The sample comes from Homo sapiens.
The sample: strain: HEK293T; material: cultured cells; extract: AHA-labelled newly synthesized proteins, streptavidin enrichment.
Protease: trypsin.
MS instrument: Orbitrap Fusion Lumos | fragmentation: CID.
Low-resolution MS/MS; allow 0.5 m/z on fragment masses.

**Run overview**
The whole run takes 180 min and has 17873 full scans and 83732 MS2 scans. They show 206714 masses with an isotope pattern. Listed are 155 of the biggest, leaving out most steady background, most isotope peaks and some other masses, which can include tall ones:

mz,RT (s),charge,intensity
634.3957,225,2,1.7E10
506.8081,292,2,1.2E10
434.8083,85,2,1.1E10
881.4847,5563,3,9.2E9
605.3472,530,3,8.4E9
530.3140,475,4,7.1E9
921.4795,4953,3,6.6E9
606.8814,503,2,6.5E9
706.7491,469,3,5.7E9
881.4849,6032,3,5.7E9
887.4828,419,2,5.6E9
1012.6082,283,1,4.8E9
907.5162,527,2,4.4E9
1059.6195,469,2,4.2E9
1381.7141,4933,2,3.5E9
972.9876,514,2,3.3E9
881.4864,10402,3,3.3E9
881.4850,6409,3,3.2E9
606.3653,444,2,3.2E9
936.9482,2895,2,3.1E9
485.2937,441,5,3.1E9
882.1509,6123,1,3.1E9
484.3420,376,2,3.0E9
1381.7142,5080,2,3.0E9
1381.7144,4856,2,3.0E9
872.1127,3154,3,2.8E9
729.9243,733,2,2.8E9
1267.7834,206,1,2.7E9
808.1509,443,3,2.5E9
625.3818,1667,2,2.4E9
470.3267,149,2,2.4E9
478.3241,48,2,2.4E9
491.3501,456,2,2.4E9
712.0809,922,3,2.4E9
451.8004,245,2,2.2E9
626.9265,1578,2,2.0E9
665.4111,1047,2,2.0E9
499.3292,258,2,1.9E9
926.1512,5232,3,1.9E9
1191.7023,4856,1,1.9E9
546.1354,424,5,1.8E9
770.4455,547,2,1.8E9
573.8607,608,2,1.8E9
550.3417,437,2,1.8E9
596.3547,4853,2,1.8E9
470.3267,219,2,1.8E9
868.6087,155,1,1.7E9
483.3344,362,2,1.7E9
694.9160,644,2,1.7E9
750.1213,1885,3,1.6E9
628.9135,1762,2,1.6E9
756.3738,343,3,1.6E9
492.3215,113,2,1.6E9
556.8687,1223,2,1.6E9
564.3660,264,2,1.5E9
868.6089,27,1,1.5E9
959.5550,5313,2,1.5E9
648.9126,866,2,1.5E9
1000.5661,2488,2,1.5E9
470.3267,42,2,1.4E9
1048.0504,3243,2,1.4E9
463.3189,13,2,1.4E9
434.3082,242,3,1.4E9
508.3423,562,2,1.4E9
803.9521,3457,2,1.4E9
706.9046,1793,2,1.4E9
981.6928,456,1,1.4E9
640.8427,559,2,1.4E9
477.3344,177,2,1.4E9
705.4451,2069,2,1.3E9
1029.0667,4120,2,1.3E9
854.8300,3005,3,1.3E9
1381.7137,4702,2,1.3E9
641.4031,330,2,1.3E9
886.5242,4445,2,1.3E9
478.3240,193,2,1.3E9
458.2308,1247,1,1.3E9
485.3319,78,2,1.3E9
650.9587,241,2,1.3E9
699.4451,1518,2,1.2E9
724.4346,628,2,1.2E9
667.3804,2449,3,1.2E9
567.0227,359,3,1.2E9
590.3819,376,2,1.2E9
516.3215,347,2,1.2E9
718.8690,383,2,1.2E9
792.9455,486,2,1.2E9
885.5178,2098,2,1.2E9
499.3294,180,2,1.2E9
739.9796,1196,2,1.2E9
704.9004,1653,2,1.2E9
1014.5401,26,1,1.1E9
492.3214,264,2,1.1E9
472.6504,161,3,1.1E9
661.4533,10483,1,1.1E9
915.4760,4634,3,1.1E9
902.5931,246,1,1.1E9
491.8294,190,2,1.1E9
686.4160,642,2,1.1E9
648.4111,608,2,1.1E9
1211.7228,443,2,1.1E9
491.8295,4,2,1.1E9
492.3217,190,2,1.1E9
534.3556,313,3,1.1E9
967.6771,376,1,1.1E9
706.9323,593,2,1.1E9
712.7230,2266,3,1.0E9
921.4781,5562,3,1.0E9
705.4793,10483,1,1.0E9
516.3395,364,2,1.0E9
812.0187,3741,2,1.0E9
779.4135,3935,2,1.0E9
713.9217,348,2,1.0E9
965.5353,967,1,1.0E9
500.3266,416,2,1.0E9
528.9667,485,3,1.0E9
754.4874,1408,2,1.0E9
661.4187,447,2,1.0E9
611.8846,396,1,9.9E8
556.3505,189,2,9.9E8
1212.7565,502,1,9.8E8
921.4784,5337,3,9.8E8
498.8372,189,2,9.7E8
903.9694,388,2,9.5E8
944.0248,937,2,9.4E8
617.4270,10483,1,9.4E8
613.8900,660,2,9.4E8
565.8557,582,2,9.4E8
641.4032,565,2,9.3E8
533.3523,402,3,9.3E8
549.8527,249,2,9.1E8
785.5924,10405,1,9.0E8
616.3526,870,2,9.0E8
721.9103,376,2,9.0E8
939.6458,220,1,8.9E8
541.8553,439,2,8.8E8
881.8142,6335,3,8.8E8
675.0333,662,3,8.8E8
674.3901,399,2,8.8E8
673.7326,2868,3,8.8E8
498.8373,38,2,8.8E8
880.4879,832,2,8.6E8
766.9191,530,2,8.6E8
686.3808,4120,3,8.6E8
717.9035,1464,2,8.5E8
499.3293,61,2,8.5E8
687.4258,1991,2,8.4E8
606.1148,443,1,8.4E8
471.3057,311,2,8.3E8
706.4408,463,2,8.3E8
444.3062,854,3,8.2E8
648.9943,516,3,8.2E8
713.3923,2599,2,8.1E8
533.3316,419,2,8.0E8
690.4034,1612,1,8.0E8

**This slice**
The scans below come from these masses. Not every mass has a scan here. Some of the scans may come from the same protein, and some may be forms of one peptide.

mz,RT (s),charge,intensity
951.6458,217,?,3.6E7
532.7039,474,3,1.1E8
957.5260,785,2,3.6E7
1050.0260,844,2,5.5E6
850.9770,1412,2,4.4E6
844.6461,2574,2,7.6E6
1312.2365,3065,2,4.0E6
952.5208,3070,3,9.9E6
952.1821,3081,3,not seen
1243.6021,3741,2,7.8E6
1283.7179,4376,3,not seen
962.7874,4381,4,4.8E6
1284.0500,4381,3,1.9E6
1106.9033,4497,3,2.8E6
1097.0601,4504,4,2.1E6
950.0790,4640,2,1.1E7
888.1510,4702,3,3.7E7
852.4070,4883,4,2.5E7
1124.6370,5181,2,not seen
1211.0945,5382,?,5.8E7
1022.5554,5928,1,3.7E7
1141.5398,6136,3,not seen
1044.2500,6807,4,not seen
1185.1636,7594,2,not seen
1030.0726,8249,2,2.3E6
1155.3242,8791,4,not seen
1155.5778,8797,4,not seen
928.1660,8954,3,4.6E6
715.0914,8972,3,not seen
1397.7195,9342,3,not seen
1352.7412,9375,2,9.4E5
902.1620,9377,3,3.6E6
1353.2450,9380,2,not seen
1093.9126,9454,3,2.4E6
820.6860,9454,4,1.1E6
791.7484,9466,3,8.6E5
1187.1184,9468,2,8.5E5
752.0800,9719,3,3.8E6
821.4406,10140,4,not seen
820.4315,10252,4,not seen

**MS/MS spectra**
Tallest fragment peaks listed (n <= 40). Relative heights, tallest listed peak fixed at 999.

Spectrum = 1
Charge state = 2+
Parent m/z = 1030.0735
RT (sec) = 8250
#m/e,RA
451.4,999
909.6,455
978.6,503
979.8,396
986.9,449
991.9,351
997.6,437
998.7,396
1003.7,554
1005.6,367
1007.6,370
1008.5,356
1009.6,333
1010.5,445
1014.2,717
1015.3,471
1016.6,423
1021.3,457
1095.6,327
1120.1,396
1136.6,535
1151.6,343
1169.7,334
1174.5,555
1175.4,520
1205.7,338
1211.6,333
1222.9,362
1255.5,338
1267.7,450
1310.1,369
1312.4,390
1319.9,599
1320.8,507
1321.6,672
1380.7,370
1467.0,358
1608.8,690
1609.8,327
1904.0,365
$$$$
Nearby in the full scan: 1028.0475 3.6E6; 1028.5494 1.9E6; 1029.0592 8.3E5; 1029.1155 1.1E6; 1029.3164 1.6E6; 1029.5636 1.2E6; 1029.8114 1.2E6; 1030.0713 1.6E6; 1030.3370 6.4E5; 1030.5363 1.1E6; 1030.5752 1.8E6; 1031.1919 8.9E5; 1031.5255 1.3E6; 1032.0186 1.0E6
Peak labels:
451.4  y1
909.6  b5
1136.6  b7
1267.7  b8
1380.7  b9
1608.8  b11
1005.6  b6-NH3
1021.3  parent-H2O^2
1609.8  b11 isotope
Best hit: [TMTpro]-VDNEFLNMLLDK[TMTpro]
Match confidence: good
Other possibilities: none close
Source protein: SURP and G-patch domain-containing protein 2 (SUGP2, Q8IX01)

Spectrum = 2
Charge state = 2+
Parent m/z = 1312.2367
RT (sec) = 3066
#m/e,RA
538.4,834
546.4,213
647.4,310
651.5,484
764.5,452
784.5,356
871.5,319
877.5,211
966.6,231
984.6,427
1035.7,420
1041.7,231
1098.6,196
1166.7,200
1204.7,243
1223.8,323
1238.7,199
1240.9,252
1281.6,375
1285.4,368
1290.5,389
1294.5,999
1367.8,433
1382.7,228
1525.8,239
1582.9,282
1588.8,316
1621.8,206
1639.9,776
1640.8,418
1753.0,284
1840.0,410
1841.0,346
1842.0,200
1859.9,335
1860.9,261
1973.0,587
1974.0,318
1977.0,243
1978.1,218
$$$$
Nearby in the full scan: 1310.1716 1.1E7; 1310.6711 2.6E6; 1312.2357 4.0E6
Peak labels:
538.4  y2
651.5  y3
764.5  y4
877.5  y5
1035.7  y7
1166.7  y8
1223.8  y9
1367.8  y11
1525.8  y13
1582.9  y14
1639.9  y15
1753.0  y16
1840.0  y17
1977.0  y18
546.4  b2
647.4  b3
784.5  b4
871.5  b5
984.6  b6
1041.7  b7
1098.6  b8
1588.8  b14
1859.9  b17
1973.0  b18
966.6  b6-H2O
1238.7  b10-H2O
1382.7  b12-H2O
1640.8  y15 isotope
1841.0  y17 isotope
1860.9  b17 isotope
1974.0  b18 isotope
1978.1  y18 isotope
Best hit: [TMTpro]-QLTHSLGGGTGSGMGTLLISK[TMTpro]
Match confidence: good
Other possibilities: [TMTpro]-QLTHSLGGGTGSGMGTLLLSK[TMTpro] - speculative
Mass alone cannot separate the I and L versions.
Source protein: Tubulin beta chain (TUBB, P07437) (or a close relative)

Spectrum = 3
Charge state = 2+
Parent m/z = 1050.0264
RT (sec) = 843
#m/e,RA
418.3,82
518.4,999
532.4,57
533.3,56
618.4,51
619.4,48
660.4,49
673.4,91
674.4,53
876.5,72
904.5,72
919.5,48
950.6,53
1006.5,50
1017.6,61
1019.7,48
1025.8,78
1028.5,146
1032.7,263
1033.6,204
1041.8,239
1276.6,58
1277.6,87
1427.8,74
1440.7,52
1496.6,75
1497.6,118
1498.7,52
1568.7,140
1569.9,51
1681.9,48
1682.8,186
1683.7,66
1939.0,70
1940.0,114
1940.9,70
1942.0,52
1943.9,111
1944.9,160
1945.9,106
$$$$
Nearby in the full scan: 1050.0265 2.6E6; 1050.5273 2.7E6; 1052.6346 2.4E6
Peak labels:
673.4  y5
1276.6  y11
1496.6  y13
418.3  b1
532.4  b2
660.4  b4
1006.5  b7-H2O
1682.8  b13-NH3
1683.7  b13-NH3 isotope
Best hit: [TMTpro]-LNAGYSNTATEWSQPR
Match confidence: good
Other possibilities: none close
Source protein: WD repeat and HMG-box DNA-binding protein 1 (WDHD1, O75717)

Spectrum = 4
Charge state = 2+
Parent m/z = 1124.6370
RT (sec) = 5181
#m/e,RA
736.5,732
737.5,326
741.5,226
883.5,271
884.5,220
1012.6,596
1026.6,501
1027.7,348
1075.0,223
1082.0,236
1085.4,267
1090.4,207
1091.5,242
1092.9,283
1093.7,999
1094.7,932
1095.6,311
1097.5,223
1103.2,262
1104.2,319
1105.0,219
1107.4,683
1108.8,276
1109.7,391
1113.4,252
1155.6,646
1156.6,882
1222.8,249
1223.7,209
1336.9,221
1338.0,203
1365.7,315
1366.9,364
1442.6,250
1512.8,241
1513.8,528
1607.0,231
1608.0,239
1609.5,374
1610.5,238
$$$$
Peak labels:
736.5  y4
883.5  y5
1093.7  y7
1222.8  y8
1026.6  b7
1155.6  b8
1365.7  b10
1512.8  b11
737.5  y4 isotope
1027.7  b7 isotope
1223.7  y8 isotope
Best hit: [TMTpro]-ISSSSFIEPIFPTSK[TMTpro]
Match confidence: good
Other possibilities: none close
Source protein: Protein O-mannosyl-transferase TMTC3 (TMTC3, Q6ZXV5)

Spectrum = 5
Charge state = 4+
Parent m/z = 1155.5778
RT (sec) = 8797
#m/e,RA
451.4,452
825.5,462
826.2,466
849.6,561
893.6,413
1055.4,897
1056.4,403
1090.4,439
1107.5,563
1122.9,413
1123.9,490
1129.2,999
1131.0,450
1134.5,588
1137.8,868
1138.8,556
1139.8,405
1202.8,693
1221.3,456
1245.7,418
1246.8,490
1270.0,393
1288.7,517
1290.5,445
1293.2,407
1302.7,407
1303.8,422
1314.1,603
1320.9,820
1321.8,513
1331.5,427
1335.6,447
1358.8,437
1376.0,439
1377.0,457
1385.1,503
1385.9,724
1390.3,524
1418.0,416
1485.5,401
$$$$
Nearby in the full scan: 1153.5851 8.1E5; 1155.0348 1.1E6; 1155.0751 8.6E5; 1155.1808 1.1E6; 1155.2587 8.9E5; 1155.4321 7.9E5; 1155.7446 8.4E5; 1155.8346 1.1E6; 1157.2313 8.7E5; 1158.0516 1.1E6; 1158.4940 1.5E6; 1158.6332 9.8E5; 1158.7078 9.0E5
Peak labels:
451.4  y1
1320.9  y20^2
1385.1  y21^2
1485.5  y23^2
1290.5  y31^3
849.6  b5
1245.7  b9
1090.4  b17^2
1246.8  b20-H2O^2
Best hit: [TMTpro]-FVAQVGPEIEQFSIENSTDNPDLWFLHDQNSSAFK[TMTpro] with an M+1 precursor
Match confidence: speculative
Other possibilities: [TMTpro]-DMGEMVTQGQTDAQYMFLRQRLQALDTGWNELHK[TMTpro] - speculative; [TMTpro]-FVAQVGPEIEQFSIENSTDNPDLWFLHDQN[Deamidated]SSAFK[TMTpro] - speculative; [TMTpro]-FVAQVGPEIEQFSIENSTDNPDLWFLHDQ[Deamidated]NSSAFK[TMTpro] - speculative
Source protein: SURP and G-patch domain-containing protein 2 (SUGP2, Q8IX01), if the peptide is right

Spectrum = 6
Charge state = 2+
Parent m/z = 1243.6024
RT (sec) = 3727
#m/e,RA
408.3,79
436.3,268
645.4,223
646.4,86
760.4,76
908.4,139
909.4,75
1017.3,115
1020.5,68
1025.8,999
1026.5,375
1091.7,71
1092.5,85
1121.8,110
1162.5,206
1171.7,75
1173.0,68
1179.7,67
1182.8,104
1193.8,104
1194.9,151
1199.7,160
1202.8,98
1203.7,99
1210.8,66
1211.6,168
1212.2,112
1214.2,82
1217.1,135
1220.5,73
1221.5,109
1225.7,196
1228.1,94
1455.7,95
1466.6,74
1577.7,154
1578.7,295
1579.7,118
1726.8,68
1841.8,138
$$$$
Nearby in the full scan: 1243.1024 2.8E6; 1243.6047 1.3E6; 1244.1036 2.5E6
Peak labels:
645.4  y6
760.4  y7
1020.5  y9
1091.7  y10
1220.5  y11
1578.7  y14
1025.8  y18^2
436.3  b1
908.4  b5
1466.6  b10
1726.8  b12
1841.8  b13
408.3  a1
646.4  y6 isotope
909.4  b5 isotope
1579.7  y14 isotope
Best hit: [TMTpro]-MPPYDEQTQ[Deamidated]AFIDAAQEAR
Match confidence: fair
Other possibilities: [TMTpro]-MPPYDEQ[Deamidated]TQAFIDAAQEAR - speculative
The doubt is over which residue is modified.
Source protein: Glucosidase 2 subunit beta (PRKCSH, P14314)

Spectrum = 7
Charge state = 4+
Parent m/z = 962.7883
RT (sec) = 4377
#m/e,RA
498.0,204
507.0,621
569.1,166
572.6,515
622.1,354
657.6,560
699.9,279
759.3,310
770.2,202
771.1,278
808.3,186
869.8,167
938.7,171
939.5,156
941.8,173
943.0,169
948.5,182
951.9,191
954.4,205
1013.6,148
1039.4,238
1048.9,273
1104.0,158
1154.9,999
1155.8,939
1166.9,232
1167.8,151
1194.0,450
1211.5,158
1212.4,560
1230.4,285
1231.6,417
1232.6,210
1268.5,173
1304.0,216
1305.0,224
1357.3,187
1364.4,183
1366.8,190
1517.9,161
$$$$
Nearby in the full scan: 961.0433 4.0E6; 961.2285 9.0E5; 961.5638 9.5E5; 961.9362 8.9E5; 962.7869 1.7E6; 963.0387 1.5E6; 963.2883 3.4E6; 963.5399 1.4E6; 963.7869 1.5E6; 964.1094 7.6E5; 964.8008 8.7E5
Peak labels:
569.1  y7^2
759.3  y11^2
1048.9  y13^2
1154.9  y15^2
770.2  y15^3
808.3  y16^3
1268.5  y17^2
1304.0  y18^2
869.8  y18^3
507.0  b6^2
572.6  b7^2
622.1  b8^2
657.6  b9^2
771.1  b11^2
1166.9  b15^2
Best hit: [TMTpro]-HNLITEMVALNPDFK[TMTpro]PPADYK[TMTpro]PPATR
Match confidence: good
Other possibilities: none close
Source protein: Splicing factor 1 (SF1, Q15637)

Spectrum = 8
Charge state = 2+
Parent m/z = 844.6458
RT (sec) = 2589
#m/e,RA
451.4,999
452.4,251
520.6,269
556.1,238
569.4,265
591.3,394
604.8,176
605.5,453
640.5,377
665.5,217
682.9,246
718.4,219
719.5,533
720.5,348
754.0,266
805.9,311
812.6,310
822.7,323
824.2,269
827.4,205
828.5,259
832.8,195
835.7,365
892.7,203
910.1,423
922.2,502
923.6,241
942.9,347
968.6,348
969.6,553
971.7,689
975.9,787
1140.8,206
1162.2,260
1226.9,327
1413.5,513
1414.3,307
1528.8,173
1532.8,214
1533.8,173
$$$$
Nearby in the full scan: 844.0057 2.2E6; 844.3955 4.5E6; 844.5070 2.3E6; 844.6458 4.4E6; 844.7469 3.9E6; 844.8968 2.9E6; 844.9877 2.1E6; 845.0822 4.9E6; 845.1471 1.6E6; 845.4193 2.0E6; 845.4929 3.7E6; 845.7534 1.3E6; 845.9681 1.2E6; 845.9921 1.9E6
Peak labels: no assignments
Best hit: no confident match

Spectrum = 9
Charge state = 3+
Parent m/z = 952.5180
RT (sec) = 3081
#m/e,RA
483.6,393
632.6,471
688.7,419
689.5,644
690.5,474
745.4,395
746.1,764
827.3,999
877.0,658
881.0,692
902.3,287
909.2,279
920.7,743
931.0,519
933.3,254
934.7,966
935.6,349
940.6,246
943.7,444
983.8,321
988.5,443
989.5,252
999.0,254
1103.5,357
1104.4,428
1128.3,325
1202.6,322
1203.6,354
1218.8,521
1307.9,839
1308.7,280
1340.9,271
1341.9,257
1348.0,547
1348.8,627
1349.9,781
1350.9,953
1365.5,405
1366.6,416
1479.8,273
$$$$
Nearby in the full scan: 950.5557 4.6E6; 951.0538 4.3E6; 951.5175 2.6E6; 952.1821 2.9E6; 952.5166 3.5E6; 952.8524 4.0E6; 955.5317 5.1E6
Peak labels:
988.5  y9
1103.5  y10
1202.6  y11
1365.5  y12
1218.8  y19^2
483.6  b3^2
689.5  b7^2
746.1  b8^2
877.0  b10^2
934.7  b11^2
999.0  b12^2
1128.3  b15^2
1340.9  b19^2
989.5  y9 isotope
1366.6  y12 isotope
Best hit: [TMTpro]-DLK[TMTpro]PSN[Deamidated]ILYVDESGNPESIR
Match confidence: fair
Other possibilities: none close
Source protein: Ribosomal protein S6 kinase alpha-3 (RPS6KA3, P51812), if the peptide is right

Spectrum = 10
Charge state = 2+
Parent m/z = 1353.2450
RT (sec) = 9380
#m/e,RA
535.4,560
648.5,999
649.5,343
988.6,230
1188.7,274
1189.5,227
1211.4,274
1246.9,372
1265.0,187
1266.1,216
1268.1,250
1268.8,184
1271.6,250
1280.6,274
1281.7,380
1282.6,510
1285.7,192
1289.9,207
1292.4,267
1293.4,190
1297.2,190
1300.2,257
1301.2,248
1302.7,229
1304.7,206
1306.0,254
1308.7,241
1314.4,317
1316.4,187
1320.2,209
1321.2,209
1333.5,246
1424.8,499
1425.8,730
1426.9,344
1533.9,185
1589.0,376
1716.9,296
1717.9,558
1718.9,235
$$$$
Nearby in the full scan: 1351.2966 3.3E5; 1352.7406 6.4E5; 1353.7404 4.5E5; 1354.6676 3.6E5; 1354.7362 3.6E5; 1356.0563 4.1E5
Peak labels:
1424.8  y13
1716.9  y15
535.4  b2
648.5  b3
988.6  b6
1280.6  b8
649.5  b3 isotope
Best hit: [TMTpro]-VMIPQDEYPEINFVGLLIGPR with an M+1 precursor
Match confidence: tentative
Other possibilities: none close
Source protein: Splicing factor 1 (SF1, Q15637), if the peptide is right

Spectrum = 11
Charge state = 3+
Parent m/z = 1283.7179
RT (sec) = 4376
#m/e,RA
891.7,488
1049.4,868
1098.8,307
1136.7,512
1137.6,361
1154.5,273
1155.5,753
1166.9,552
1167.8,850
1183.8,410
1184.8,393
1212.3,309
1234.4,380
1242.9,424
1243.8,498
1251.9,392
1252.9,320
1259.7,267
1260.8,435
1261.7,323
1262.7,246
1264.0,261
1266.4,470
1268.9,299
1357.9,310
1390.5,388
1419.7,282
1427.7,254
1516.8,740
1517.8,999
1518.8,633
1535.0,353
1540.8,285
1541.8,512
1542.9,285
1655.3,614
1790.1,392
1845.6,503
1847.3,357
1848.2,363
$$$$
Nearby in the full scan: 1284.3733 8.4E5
Peak labels:
1136.7  y7
1251.9  y8
1516.8  y11
1154.5  y15^2
1242.9  b8
1540.8  b11
1166.9  b15^2
1264.0  b17^2
1137.6  y7 isotope
1252.9  y8 isotope
Best hit: [TMTpro]-HNLITEMVALNPDFK[TMTpro]PPADYK[TMTpro]PPATR with an M+1 precursor
Match confidence: tentative
Other possibilities: [TMTpro]-HNLITEMVALN[Deamidated]PDFK[TMTpro]PPADYK[TMTpro]PPATR - speculative; [TMTpro]-HN[Deamidated]LITEMVALNPDFK[TMTpro]PPADYK[TMTpro]PPATR - speculative
Source protein: Splicing factor 1 (SF1, Q15637), if the peptide is right

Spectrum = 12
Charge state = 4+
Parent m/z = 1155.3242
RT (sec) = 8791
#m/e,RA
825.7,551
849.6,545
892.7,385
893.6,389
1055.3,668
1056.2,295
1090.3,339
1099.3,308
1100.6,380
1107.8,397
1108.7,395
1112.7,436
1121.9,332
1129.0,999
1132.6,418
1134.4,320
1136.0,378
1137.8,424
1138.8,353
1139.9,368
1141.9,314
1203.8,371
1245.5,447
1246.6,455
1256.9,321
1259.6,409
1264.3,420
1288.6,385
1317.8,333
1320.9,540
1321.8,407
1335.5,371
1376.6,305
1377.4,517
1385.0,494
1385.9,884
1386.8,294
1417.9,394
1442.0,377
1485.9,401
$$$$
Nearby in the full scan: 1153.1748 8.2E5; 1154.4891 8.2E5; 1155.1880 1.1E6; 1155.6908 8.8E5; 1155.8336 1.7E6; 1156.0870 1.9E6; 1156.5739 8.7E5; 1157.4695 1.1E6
Peak labels:
1320.9  y20^2
1442.0  y22^2
849.6  b5
1132.6  b8
Best hit: [TMTpro]-FVAQVGPEIEQFSIENSTDNPDLWFLHDQNSSAFK[TMTpro]
Match confidence: tentative
Other possibilities: none close
Source protein: SURP and G-patch domain-containing protein 2 (SUGP2, Q8IX01), if the peptide is right

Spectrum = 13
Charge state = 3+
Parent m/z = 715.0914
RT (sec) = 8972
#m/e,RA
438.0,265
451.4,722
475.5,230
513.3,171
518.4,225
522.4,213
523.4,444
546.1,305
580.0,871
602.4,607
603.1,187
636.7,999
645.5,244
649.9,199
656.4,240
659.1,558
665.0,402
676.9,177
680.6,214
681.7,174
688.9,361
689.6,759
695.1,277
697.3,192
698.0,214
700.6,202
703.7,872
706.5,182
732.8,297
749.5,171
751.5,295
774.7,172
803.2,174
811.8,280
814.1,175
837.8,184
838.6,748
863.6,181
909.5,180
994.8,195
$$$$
Peak labels:
451.4  y1
522.4  y2
680.6  y4
994.8  y7
645.5  b3
688.9  b9^2
732.8  b10^2
811.8  b12^2
749.5  y5-H2O
863.6  y13^2 or y6-NH3
Best hit: [TMTpro]-LLNYLLDNLSGTAK[TMTpro]
Match confidence: good
Other possibilities: none close
Source protein: CCR4-NOT transcription complex subunit 6 (CNOT6, Q9ULM6)

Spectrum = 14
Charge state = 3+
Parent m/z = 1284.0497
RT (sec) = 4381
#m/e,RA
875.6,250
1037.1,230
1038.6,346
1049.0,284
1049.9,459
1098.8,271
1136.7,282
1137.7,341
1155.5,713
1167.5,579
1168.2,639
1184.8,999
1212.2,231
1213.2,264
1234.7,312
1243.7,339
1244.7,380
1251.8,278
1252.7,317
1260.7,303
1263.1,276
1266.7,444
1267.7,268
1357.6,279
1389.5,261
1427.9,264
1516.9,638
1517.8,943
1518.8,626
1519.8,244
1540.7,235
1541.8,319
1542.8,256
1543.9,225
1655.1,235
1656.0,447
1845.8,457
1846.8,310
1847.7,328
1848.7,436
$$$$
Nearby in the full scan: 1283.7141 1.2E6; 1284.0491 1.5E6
Peak labels:
1136.7  y7
1251.8  y8
1516.9  y11
1049.0  y13^2
1243.7  b8
1427.9  b10
1541.8  b11
1167.5  b15^2
1357.6  b19^2
1655.1  b21^2
1542.8  b11 isotope
Best hit: [TMTpro]-HN[Deamidated]LITEMVALNPDFK[TMTpro]PPADYK[TMTpro]PPATR with an M+1 precursor
Match confidence: fair
Other possibilities: [TMTpro]-HNLITEMVALN[Deamidated]PDFK[TMTpro]PPADYK[TMTpro]PPATR with an M+1 precursor - speculative; [TMTpro]-HNLITEMVALNPDFK[TMTpro]PPADYK[TMTpro]PPATR with an M+2 precursor - speculative
The extra dalton could be deamidation or an isotope peak.
Source protein: Splicing factor 1 (SF1, Q15637)

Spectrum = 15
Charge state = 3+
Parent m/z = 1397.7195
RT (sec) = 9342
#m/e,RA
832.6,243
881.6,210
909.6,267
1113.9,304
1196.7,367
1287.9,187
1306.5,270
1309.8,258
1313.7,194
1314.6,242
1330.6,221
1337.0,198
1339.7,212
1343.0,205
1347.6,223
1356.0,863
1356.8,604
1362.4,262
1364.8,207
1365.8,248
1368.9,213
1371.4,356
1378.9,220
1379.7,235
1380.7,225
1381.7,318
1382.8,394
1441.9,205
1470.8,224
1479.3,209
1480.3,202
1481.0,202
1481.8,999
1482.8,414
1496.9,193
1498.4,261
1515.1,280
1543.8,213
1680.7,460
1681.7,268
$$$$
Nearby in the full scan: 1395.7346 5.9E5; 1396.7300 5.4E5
Peak labels:
909.6  y6
1196.7  y9
1309.8  y10
1347.6  y23^2
1680.7  y29^2
832.6  b4
1306.5  b20^2
1441.9  b23^2
1498.4  b24^2
1382.8  b9-H2O
Best hit: [TMTpro]-WLVEPQIDDPNSNLEEAINEAEAITSVNSLGSK[TMTpro]
Match confidence: tentative
Other possibilities: none close
Source protein: Endonuclease domain-containing 1 protein (ENDOD1, O94919), if the peptide is right

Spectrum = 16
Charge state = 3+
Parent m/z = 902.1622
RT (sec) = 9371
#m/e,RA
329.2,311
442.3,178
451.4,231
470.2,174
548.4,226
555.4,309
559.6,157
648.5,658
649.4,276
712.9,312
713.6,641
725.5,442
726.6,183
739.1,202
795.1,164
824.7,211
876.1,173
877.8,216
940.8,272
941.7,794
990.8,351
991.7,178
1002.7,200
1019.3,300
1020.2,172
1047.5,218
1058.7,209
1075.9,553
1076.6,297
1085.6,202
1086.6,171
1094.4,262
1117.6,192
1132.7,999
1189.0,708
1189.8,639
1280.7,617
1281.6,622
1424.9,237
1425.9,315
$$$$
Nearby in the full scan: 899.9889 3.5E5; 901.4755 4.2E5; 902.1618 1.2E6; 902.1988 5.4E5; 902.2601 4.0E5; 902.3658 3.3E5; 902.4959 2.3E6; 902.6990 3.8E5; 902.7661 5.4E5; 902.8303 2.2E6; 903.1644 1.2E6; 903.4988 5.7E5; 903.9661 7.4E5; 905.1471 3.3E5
Peak labels:
329.2  y3
442.3  y4
555.4  y5
725.5  y7
824.7  y8
1424.9  y13
712.9  y13^2
648.5  b3
1117.6  b7
559.6  b7^2
1280.7  b8
940.8  b13^2
990.8  b14^2
1019.3  b15^2
1075.9  b16^2
1189.0  b18^2
1076.6  y19-H2O^2
1085.6  y10 or y19^2
649.4  b3 isotope
726.6  y7 isotope
1281.6  b8 isotope
Best hit: [TMTpro]-VMIPQDEYPEINFVGLLIGPR
Match confidence: good
Other possibilities: none close
Source protein: Splicing factor 1 (SF1, Q15637)

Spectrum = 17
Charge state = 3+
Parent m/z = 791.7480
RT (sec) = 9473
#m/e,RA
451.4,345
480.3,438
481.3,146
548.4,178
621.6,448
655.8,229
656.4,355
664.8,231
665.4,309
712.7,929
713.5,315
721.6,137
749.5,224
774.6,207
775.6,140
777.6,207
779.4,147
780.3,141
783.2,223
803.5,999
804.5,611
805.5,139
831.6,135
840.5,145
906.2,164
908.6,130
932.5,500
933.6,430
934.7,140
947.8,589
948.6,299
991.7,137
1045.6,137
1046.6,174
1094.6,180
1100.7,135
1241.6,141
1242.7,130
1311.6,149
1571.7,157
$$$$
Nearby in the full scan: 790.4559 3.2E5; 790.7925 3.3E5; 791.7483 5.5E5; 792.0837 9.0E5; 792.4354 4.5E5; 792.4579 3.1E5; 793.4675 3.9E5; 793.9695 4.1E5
Peak labels:
480.3  y4
803.5  y7
932.5  y8
1045.6  y9
749.5  b4
1094.6  b7
1241.6  b8
621.6  b8^2
664.8  b9^2
721.6  b10^2
947.8  b14^2
655.8  b9-H2O^2
712.7  b10-H2O^2
481.3  y4 isotope
804.5  y7 isotope
1242.7  b8 isotope
Best hit: [TMTpro]-MSLIDDDFSLEPLISAFR
Match confidence: good
Other possibilities: none close
Source protein: G-protein coupled receptor-associated sorting protein 2 (GPRASP2, Q96D09)

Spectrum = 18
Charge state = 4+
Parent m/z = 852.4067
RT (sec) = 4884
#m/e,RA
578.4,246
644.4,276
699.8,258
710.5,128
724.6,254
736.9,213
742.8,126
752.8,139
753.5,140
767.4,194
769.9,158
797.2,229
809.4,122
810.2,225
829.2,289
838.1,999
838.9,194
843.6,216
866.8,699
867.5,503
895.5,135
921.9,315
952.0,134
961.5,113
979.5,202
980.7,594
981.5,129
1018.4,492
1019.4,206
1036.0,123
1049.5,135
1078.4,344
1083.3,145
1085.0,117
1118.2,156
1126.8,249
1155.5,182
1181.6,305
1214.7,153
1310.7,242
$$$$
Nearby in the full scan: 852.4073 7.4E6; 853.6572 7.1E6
Peak labels:
644.4  y5
1018.4  y9
1155.5  y10
578.4  y10^2
710.5  y12^2
838.1  y15^2
895.5  y16^2
952.0  y17^2
980.7  y18^2
699.8  y19^3
742.8  y20^3
767.4  b3
979.5  b5
1181.6  b7
1310.7  b8
724.6  b9^2
752.8  b10^2
809.4  b11^2
866.8  b12^2
1126.8  b17^2
921.9  b22^3
1078.4  b26^3
1036.0  b16-H2O^2
961.5  y8 or b5-H2O
1214.7  y22^2 or b19-H2O^2
1019.4  y9 isotope
Best hit: [TMTpro]-FWEVISDEHGIDPTGTYHGDSDLQLDR
Match confidence: firm
Other possibilities: none close
Source protein: Tubulin beta chain (TUBB, P07437)

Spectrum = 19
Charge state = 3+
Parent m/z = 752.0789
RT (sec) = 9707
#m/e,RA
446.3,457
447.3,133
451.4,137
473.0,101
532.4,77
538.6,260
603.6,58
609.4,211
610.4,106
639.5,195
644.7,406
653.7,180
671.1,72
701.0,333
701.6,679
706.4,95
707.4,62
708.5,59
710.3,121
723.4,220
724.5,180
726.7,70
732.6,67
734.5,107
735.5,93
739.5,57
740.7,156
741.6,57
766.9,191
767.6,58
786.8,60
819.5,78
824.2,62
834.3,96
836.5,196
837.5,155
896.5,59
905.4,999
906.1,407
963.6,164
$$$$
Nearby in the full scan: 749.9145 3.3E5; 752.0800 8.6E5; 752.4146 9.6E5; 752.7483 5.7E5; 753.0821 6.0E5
Peak labels:
446.3  y4
609.4  y5
723.4  y6
836.5  y7
653.7  b10^2
710.3  b11^2
766.9  b12^2
905.4  b14^2
706.4  y6-NH3
819.5  y7-NH3
644.7  b10-H2O^2
701.0  b11-H2O^2
734.5  a5
447.3  y4 isotope
610.4  y5 isotope
Best hit: [TMTpro]-DSGVVSLIETLLNYPSSR
Match confidence: tentative
Other possibilities: none close
Source protein: G-protein coupled receptor-associated sorting protein 2 (GPRASP2, Q96D09) (or a close relative), if the peptide is right

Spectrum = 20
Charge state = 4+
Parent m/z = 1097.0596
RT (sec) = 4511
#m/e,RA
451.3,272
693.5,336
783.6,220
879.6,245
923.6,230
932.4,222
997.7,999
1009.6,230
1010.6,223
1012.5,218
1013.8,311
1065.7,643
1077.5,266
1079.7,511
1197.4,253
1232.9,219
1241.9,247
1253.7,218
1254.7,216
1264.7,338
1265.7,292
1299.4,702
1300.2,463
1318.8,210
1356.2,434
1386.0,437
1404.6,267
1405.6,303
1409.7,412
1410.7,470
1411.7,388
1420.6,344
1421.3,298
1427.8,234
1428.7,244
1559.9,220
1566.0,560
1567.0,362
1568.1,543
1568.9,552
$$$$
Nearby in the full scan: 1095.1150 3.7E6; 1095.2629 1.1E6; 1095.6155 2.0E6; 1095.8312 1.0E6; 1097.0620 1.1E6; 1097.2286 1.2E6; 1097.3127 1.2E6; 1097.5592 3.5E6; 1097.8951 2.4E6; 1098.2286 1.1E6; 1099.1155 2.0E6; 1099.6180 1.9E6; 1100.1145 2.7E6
Peak labels: no assignments
Best hit: no peptide assigned

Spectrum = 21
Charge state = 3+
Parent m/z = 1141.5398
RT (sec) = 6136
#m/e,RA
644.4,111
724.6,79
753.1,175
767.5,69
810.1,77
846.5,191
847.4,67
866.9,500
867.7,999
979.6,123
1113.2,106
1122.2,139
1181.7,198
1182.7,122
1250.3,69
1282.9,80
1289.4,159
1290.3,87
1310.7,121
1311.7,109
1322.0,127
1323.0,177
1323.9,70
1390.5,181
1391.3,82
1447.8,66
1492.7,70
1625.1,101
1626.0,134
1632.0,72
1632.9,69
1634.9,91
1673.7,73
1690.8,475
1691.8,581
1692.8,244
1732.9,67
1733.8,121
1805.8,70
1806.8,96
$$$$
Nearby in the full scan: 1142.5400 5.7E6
Compared with scan 18, this peptide measures about 16.00 Da heavier. The peaks in common include scan 18's b3, b5, b7, b8, b9^2, b10^2, b12^2 and y5.
Peak labels:
644.4  y5
846.5  y7
1492.7  y13
1690.8  y15
1805.8  y16
767.5  b3
979.6  b5
1181.7  b7
1310.7  b8
1447.8  b9
724.6  b9^2
753.1  b10^2
1732.9  b12
866.9  b12^2
1289.4  b20^2
1390.5  b22^2
1625.1  b26^2
1673.7  y15-NH3
847.4  y7 isotope
1182.7  b7 isotope
1311.7  b8 isotope
1691.8  y15 isotope
1806.8  y16 isotope
Best hit: [TMTpro]-FWEVISDEHGIDPTGTYH[Oxidation]GDSDLQLDR
Match confidence: fair
Other possibilities: none close
Source protein: Tubulin beta chain (TUBB, P07437), if the peptide is right

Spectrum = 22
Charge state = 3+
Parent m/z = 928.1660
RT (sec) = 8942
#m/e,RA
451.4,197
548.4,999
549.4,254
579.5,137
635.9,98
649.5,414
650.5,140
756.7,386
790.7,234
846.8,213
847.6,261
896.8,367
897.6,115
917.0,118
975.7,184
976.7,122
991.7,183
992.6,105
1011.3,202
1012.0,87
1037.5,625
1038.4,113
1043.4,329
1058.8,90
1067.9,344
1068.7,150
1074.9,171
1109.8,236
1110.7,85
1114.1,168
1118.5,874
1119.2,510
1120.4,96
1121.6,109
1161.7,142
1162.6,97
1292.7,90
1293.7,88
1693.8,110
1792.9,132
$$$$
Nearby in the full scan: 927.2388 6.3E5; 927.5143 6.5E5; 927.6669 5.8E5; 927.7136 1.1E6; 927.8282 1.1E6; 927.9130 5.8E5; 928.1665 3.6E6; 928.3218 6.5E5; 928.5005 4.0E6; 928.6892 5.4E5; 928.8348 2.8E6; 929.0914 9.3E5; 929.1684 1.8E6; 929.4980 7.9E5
Peak labels:
451.4  y1
548.4  y2
649.5  y3
991.7  y6
975.7  b6
1161.7  b7
1292.7  b8
790.7  b11^2
846.8  b12^2
896.8  b13^2
1011.3  b15^2
1067.9  b16^2
1118.5  b17^2
1058.8  b16-H2O^2
549.4  y2 isotope
650.5  y3 isotope
976.7  b6 isotope
992.6  y6 isotope
1162.6  b7 isotope
1293.7  b8 isotope
Best hit: [TMTpro]-LIDSLEWMDDGLVNDITPK[TMTpro]
Match confidence: firm
Other possibilities: none close
Source protein: Fatty acyl-CoA reductase 1 (FAR1, Q8WVX9)

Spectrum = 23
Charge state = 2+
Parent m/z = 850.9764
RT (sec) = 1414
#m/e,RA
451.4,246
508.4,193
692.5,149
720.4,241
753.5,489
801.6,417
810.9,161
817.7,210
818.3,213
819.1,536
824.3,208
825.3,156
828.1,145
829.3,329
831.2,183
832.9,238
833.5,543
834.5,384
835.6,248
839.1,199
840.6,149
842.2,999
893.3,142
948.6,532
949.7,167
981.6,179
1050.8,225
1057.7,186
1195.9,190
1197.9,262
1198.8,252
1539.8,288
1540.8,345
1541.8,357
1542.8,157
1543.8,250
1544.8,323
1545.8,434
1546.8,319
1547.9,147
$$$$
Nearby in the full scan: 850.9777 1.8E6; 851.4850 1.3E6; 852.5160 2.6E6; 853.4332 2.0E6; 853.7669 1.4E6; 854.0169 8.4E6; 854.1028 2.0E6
Peak labels:
451.4  y1
508.4  y2
753.5  y4
981.6  y6
720.4  b4
833.5  b5
948.6  b6
692.5  a4
842.2  parent-H2O^2
949.7  b6 isotope
Best hit: [TMTpro]-STNILDNMGK[TMTpro]
Match confidence: firm
Other possibilities: none close
Source protein: WD repeat and HMG-box DNA-binding protein 1 (WDHD1, O75717)

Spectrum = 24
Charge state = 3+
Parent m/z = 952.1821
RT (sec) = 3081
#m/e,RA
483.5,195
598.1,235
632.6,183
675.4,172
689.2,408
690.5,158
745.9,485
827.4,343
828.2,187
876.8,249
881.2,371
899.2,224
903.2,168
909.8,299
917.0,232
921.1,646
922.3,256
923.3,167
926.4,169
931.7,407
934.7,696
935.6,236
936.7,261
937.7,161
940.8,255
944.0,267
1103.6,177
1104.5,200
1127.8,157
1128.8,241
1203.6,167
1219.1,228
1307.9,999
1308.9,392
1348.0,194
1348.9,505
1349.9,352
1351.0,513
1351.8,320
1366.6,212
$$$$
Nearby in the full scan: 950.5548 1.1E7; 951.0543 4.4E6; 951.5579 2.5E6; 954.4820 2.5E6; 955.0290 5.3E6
Peak labels:
1103.6  y10
483.5  b3^2
632.6  b6^2
689.2  b7^2
745.9  b8^2
827.4  b9^2
876.8  b10^2
1127.8  b15^2
936.7  y17-H2O^2
Best hit: [TMTpro]-DLK[TMTpro]PSNILYVDESGNPESIR
Match confidence: good
Other possibilities: none close
Source protein: Ribosomal protein S6 kinase alpha-3 (RPS6KA3, P51812)

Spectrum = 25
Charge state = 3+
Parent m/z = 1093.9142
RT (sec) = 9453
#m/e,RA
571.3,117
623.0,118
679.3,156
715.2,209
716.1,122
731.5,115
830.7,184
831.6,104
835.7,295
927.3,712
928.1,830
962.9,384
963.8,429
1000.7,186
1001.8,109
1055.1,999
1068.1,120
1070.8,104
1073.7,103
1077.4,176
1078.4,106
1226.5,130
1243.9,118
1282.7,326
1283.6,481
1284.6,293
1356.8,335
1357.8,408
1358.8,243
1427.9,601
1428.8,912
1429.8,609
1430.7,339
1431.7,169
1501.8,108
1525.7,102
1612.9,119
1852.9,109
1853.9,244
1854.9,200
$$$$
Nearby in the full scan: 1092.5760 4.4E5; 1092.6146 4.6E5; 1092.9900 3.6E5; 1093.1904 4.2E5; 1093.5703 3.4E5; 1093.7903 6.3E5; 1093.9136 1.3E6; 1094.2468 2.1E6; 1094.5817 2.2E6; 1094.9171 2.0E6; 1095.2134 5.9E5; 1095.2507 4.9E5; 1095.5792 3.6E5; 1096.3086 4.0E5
Peak labels:
1282.7  y11
1852.9  y17
927.3  y17^2
962.9  y18^2
731.5  b4
830.7  b5
1000.7  b7
1356.8  b10
1427.9  b11
831.6  b5 isotope
1001.8  b7 isotope
Best hit: [TMTpro]-ILEAVGLQDIAPSPAAFPNFEDSTLFGR
Match confidence: good
Other possibilities: none close
Source protein: SURP and G-patch domain-containing protein 2 (SUGP2, Q8IX01)

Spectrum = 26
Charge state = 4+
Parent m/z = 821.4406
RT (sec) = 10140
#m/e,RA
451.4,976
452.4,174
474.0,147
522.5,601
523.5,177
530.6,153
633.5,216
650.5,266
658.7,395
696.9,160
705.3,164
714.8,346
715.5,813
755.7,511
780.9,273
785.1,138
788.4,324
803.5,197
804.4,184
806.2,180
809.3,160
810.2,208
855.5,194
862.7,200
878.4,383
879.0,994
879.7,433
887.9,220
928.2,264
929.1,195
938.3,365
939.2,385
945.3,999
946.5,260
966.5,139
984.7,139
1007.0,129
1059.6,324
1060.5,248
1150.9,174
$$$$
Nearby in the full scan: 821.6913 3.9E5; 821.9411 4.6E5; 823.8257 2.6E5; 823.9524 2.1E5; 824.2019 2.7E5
Peak labels:
451.4  y1
522.5  y2
650.5  y3
755.7  y11^2
862.7  y13^2
928.2  y14^2
984.7  y15^2
887.9  b13^2
938.3  b14^2
1150.9  b18-H2O^2
633.5  a3 or y3-NH3
1059.6  b7 or b16^2
452.4  y1 isotope
523.5  y2 isotope
Best hit: [TMTpro]-QDIGDILQQIMTITDQSLDEAQAK[TMTpro]
Match confidence: good
Other possibilities: none close
Source protein: Pre-B-cell leukemia transcription factor 2 (PBX2, P40425)

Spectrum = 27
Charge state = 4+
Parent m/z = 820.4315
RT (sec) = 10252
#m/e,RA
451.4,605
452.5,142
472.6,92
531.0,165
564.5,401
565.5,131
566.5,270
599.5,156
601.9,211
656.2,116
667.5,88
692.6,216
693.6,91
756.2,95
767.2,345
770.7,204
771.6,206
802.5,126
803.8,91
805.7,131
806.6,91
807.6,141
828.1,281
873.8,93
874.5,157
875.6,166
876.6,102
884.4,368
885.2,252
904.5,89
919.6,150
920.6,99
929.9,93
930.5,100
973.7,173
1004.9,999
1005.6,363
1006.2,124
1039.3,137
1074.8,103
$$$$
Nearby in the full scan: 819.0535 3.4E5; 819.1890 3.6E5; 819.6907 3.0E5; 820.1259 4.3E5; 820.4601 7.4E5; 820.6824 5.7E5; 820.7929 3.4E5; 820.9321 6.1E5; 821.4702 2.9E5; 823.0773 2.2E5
Peak labels:
564.5  y4
904.5  y7
767.2  y13^2
929.9  y16^2
973.7  y17^2
1039.3  y18^2
1074.8  y19^2
565.5  y4 isotope
Best hit: [TMTpro]-EAIETIVAAMSNLVPPVELANPENQFR + a sodium ion in place of a proton (+21.982 Da) (site open)
Match confidence: tentative
Other possibilities: none close
Source protein: Guanine nucleotide-binding protein G(s) subunit alpha isoforms short (GNAS, P63092), if the peptide is right

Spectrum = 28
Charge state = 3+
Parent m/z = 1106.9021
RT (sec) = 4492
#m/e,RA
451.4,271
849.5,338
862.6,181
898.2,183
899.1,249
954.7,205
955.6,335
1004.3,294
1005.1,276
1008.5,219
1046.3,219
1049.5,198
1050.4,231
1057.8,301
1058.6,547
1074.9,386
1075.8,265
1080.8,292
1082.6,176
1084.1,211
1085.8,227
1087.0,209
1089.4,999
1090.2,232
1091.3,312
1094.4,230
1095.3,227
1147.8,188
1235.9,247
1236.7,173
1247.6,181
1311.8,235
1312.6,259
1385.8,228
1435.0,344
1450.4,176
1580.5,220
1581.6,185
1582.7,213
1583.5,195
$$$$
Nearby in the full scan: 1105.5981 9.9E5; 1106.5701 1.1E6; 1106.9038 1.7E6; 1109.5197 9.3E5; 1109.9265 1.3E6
Peak labels: no assignments
Best hit: no reliable match

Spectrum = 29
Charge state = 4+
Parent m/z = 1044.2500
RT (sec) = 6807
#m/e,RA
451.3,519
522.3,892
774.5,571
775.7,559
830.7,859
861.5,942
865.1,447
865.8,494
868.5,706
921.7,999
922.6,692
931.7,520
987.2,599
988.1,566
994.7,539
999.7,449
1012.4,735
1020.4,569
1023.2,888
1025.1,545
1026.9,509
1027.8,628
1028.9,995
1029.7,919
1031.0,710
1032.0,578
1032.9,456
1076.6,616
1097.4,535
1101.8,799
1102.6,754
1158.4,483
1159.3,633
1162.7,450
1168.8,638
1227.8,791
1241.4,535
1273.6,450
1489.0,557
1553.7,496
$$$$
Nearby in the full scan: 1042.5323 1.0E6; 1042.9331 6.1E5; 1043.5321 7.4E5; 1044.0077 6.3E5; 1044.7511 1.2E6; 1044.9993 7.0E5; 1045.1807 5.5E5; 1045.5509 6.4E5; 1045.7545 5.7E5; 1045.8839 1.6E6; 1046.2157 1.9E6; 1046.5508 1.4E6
Peak labels:
522.3  y4
1101.8  y18^2
1158.4  y19^2
774.5  b4
861.5  b5
1273.6  b9
Best hit: [TMTpro]-NLELSPEGEEQESLLQPDQPSPEFTFQYDPSYR
Match confidence: good
Other possibilities: none close
Source protein: G-protein coupled receptor-associated sorting protein 2 (GPRASP2, Q96D09)

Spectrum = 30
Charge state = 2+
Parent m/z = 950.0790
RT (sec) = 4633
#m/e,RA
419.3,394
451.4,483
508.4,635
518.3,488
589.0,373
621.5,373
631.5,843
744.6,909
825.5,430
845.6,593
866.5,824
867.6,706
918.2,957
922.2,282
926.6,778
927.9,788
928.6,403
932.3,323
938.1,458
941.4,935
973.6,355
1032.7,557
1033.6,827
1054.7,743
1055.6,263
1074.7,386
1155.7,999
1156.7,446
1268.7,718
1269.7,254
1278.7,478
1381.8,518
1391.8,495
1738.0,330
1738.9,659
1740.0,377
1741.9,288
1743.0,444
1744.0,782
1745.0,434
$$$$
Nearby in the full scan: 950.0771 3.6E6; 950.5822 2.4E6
Peak labels:
451.4  y1
508.4  y2
621.5  y3
825.5  y5
926.6  y6
1054.7  y8
1155.7  y9
1268.7  y10
1381.8  y11
419.3  b1
518.3  b2
631.5  b3
744.6  b4
845.6  b5
973.6  b7
1074.7  b8
1278.7  b10
1391.8  b11
941.4  parent-H2O^2
1055.6  y8 isotope
1156.7  y9 isotope
1269.7  y10 isotope
Best hit: [TMTpro]-NVLLTGATGFLGK[TMTpro]
Match confidence: firm
Other possibilities: none close
Source protein: Fatty acyl-CoA reductase 1 (FAR1, Q8WVX9)

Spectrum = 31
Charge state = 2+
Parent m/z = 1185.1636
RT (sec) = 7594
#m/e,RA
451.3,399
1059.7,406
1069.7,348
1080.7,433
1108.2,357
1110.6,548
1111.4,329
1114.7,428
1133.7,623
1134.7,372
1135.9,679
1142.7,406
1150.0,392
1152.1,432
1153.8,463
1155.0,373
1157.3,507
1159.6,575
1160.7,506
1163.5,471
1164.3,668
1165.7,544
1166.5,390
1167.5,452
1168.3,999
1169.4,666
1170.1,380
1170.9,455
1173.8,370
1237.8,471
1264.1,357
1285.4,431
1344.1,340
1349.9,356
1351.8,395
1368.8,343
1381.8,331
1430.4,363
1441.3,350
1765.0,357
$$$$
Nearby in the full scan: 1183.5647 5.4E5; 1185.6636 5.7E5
Peak labels:
451.3  y1
1150.0  y7
1351.8  y9
1133.7  b8
1134.7  b8 isotope
Best hit: [TMTpro]-AEIEGLTDSWLTNALK[TMTpro]
Match confidence: fair
Other possibilities: [TMTpro]-VNTQSSSNSTLPERLK[TMTpro] - speculative
The fragments do not clearly separate these candidates.
Source protein: Protein phosphatase EYA4 (EYA4, O95677), if the peptide is right

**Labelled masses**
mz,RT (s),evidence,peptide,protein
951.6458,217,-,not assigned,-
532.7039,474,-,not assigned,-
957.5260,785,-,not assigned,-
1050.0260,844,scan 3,[TMTpro]-LNAGYSNTATEWSQPR,WDHD1
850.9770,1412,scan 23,[TMTpro]-STNILDNMGK[TMTpro],WDHD1
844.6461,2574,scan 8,not assigned,-
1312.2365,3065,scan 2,[TMTpro]-QLTHSLGGGTGSGMGTLLISK[TMTpro],TUBB (or a close relative)
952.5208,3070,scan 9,[TMTpro]-DLK[TMTpro]PSN[Deamidated]ILYVDESGNPESIR (uncertain),"RPS6KA3, if the peptide is right"
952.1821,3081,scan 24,[TMTpro]-DLK[TMTpro]PSNILYVDESGNPESIR,RPS6KA3
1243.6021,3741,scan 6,[TMTpro]-MPPYDEQTQ[Deamidated]AFIDAAQEAR (site uncertain),PRKCSH
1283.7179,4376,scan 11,[TMTpro]-HNLITEMVALNPDFK[TMTpro]PPADYK[TMTpro]PPATR with an M+1 precursor (only a guess),"SF1, if the peptide is right"
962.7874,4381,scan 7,[TMTpro]-HNLITEMVALNPDFK[TMTpro]PPADYK[TMTpro]PPATR,SF1
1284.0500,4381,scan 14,[TMTpro]-HN[Deamidated]LITEMVALNPDFK[TMTpro]PPADYK[TMTpro]PPATR with an M+1 precursor (uncertain),SF1
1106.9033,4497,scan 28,not assigned,-
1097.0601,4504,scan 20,not assigned,-
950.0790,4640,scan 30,[TMTpro]-NVLLTGATGFLGK[TMTpro],FAR1
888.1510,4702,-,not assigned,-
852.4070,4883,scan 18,[TMTpro]-FWEVISDEHGIDPTGTYHGDSDLQLDR,TUBB
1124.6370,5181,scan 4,[TMTpro]-ISSSSFIEPIFPTSK[TMTpro],TMTC3
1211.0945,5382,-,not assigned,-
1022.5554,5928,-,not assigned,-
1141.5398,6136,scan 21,[TMTpro]-FWEVISDEHGIDPTGTYH[Oxidation]GDSDLQLDR (uncertain),"TUBB, if the peptide is right"
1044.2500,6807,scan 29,[TMTpro]-NLELSPEGEEQESLLQPDQPSPEFTFQYDPSYR,GPRASP2
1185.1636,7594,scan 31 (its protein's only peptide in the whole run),[TMTpro]-AEIEGLTDSWLTNALK[TMTpro] (uncertain),"EYA4, if the peptide is right (rests on one peptide)"
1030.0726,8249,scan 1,[TMTpro]-VDNEFLNMLLDK[TMTpro],SUGP2
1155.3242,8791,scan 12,[TMTpro]-FVAQVGPEIEQFSIENSTDNPDLWFLHDQNSSAFK[TMTpro] (uncertain),"SUGP2, if the peptide is right"
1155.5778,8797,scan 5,[TMTpro]-FVAQVGPEIEQFSIENSTDNPDLWFLHDQNSSAFK[TMTpro] with an M+1 precursor (only a guess),"SUGP2, if the peptide is right"
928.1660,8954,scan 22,[TMTpro]-LIDSLEWMDDGLVNDITPK[TMTpro],FAR1
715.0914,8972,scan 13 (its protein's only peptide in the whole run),[TMTpro]-LLNYLLDNLSGTAK[TMTpro],CNOT6 (rests on one peptide)
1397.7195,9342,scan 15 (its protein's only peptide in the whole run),[TMTpro]-WLVEPQIDDPNSNLEEAINEAEAITSVNSLGSK[TMTpro] (uncertain),"ENDOD1, if the peptide is right (rests on one peptide)"
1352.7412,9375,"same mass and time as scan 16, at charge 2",[TMTpro]-VMIPQDEYPEINFVGLLIGPR,SF1
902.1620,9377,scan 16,[TMTpro]-VMIPQDEYPEINFVGLLIGPR,SF1
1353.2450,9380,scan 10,[TMTpro]-VMIPQDEYPEINFVGLLIGPR with an M+1 precursor (uncertain),"SF1, if the peptide is right"
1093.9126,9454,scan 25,[TMTpro]-ILEAVGLQDIAPSPAAFPNFEDSTLFGR,SUGP2
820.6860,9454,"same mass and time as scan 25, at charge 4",[TMTpro]-ILEAVGLQDIAPSPAAFPNFEDSTLFGR,SUGP2
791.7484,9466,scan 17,[TMTpro]-MSLIDDDFSLEPLISAFR,GPRASP2
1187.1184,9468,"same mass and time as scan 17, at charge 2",[TMTpro]-MSLIDDDFSLEPLISAFR,GPRASP2
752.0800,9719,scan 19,[TMTpro]-DSGVVSLIETLLNYPSSR (uncertain),"GPRASP2 (or a close relative), if the peptide is right"
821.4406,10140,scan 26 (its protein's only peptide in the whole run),[TMTpro]-QDIGDILQQIMTITDQSLDEAQAK[TMTpro],PBX2 (rests on one peptide)
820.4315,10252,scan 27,"[TMTpro]-EAIETIVAAMSNLVPPVELANPENQFR plus a sodium ion in place of a proton (+21.982 Da), site not determined (only a guess)","GNAS, if the peptide is right"

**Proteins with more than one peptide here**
- Scans 1 and 25: 2 peptides of SURP and G-patch domain-containing protein 2 (SUGP2, Q8IX01). These scans cover residues 398-409 and 498-525 of its 1082 residues. Scans 5 and 12 may belong here too.
- Scans 2 and 18: 2 peptides of Tubulin beta chain (TUBB, P07437). These scans cover residues 20-46 and 134-154 of its 444 residues. 1 of the peptides could also come from a close relative. Scan 21 may belong here too.
- Scans 3 and 23: 2 peptides of WD repeat and HMG-box DNA-binding protein 1 (WDHD1, O75717). These scans cover residues 841-856 and 932-941 of its 1129 residues.
- Scans 7, 14 and 16: 2 peptides of Splicing factor 1 (SF1, Q15637). These scans cover residues 110-135 and 140-160 of its 639 residues. Scans 10 and 11 may belong here too.
- Scans 17 and 29: 2 peptides of G-protein coupled receptor-associated sorting protein 2 (GPRASP2, Q96D09). These scans cover residues 530-562 and 796-813 of its 838 residues. Scan 19 may belong here too.
- Scans 22 and 30: 2 peptides of Fatty acyl-CoA reductase 1 (FAR1, Q8WVX9). These scans cover residues 12-24 and 177-195 of its 515 residues.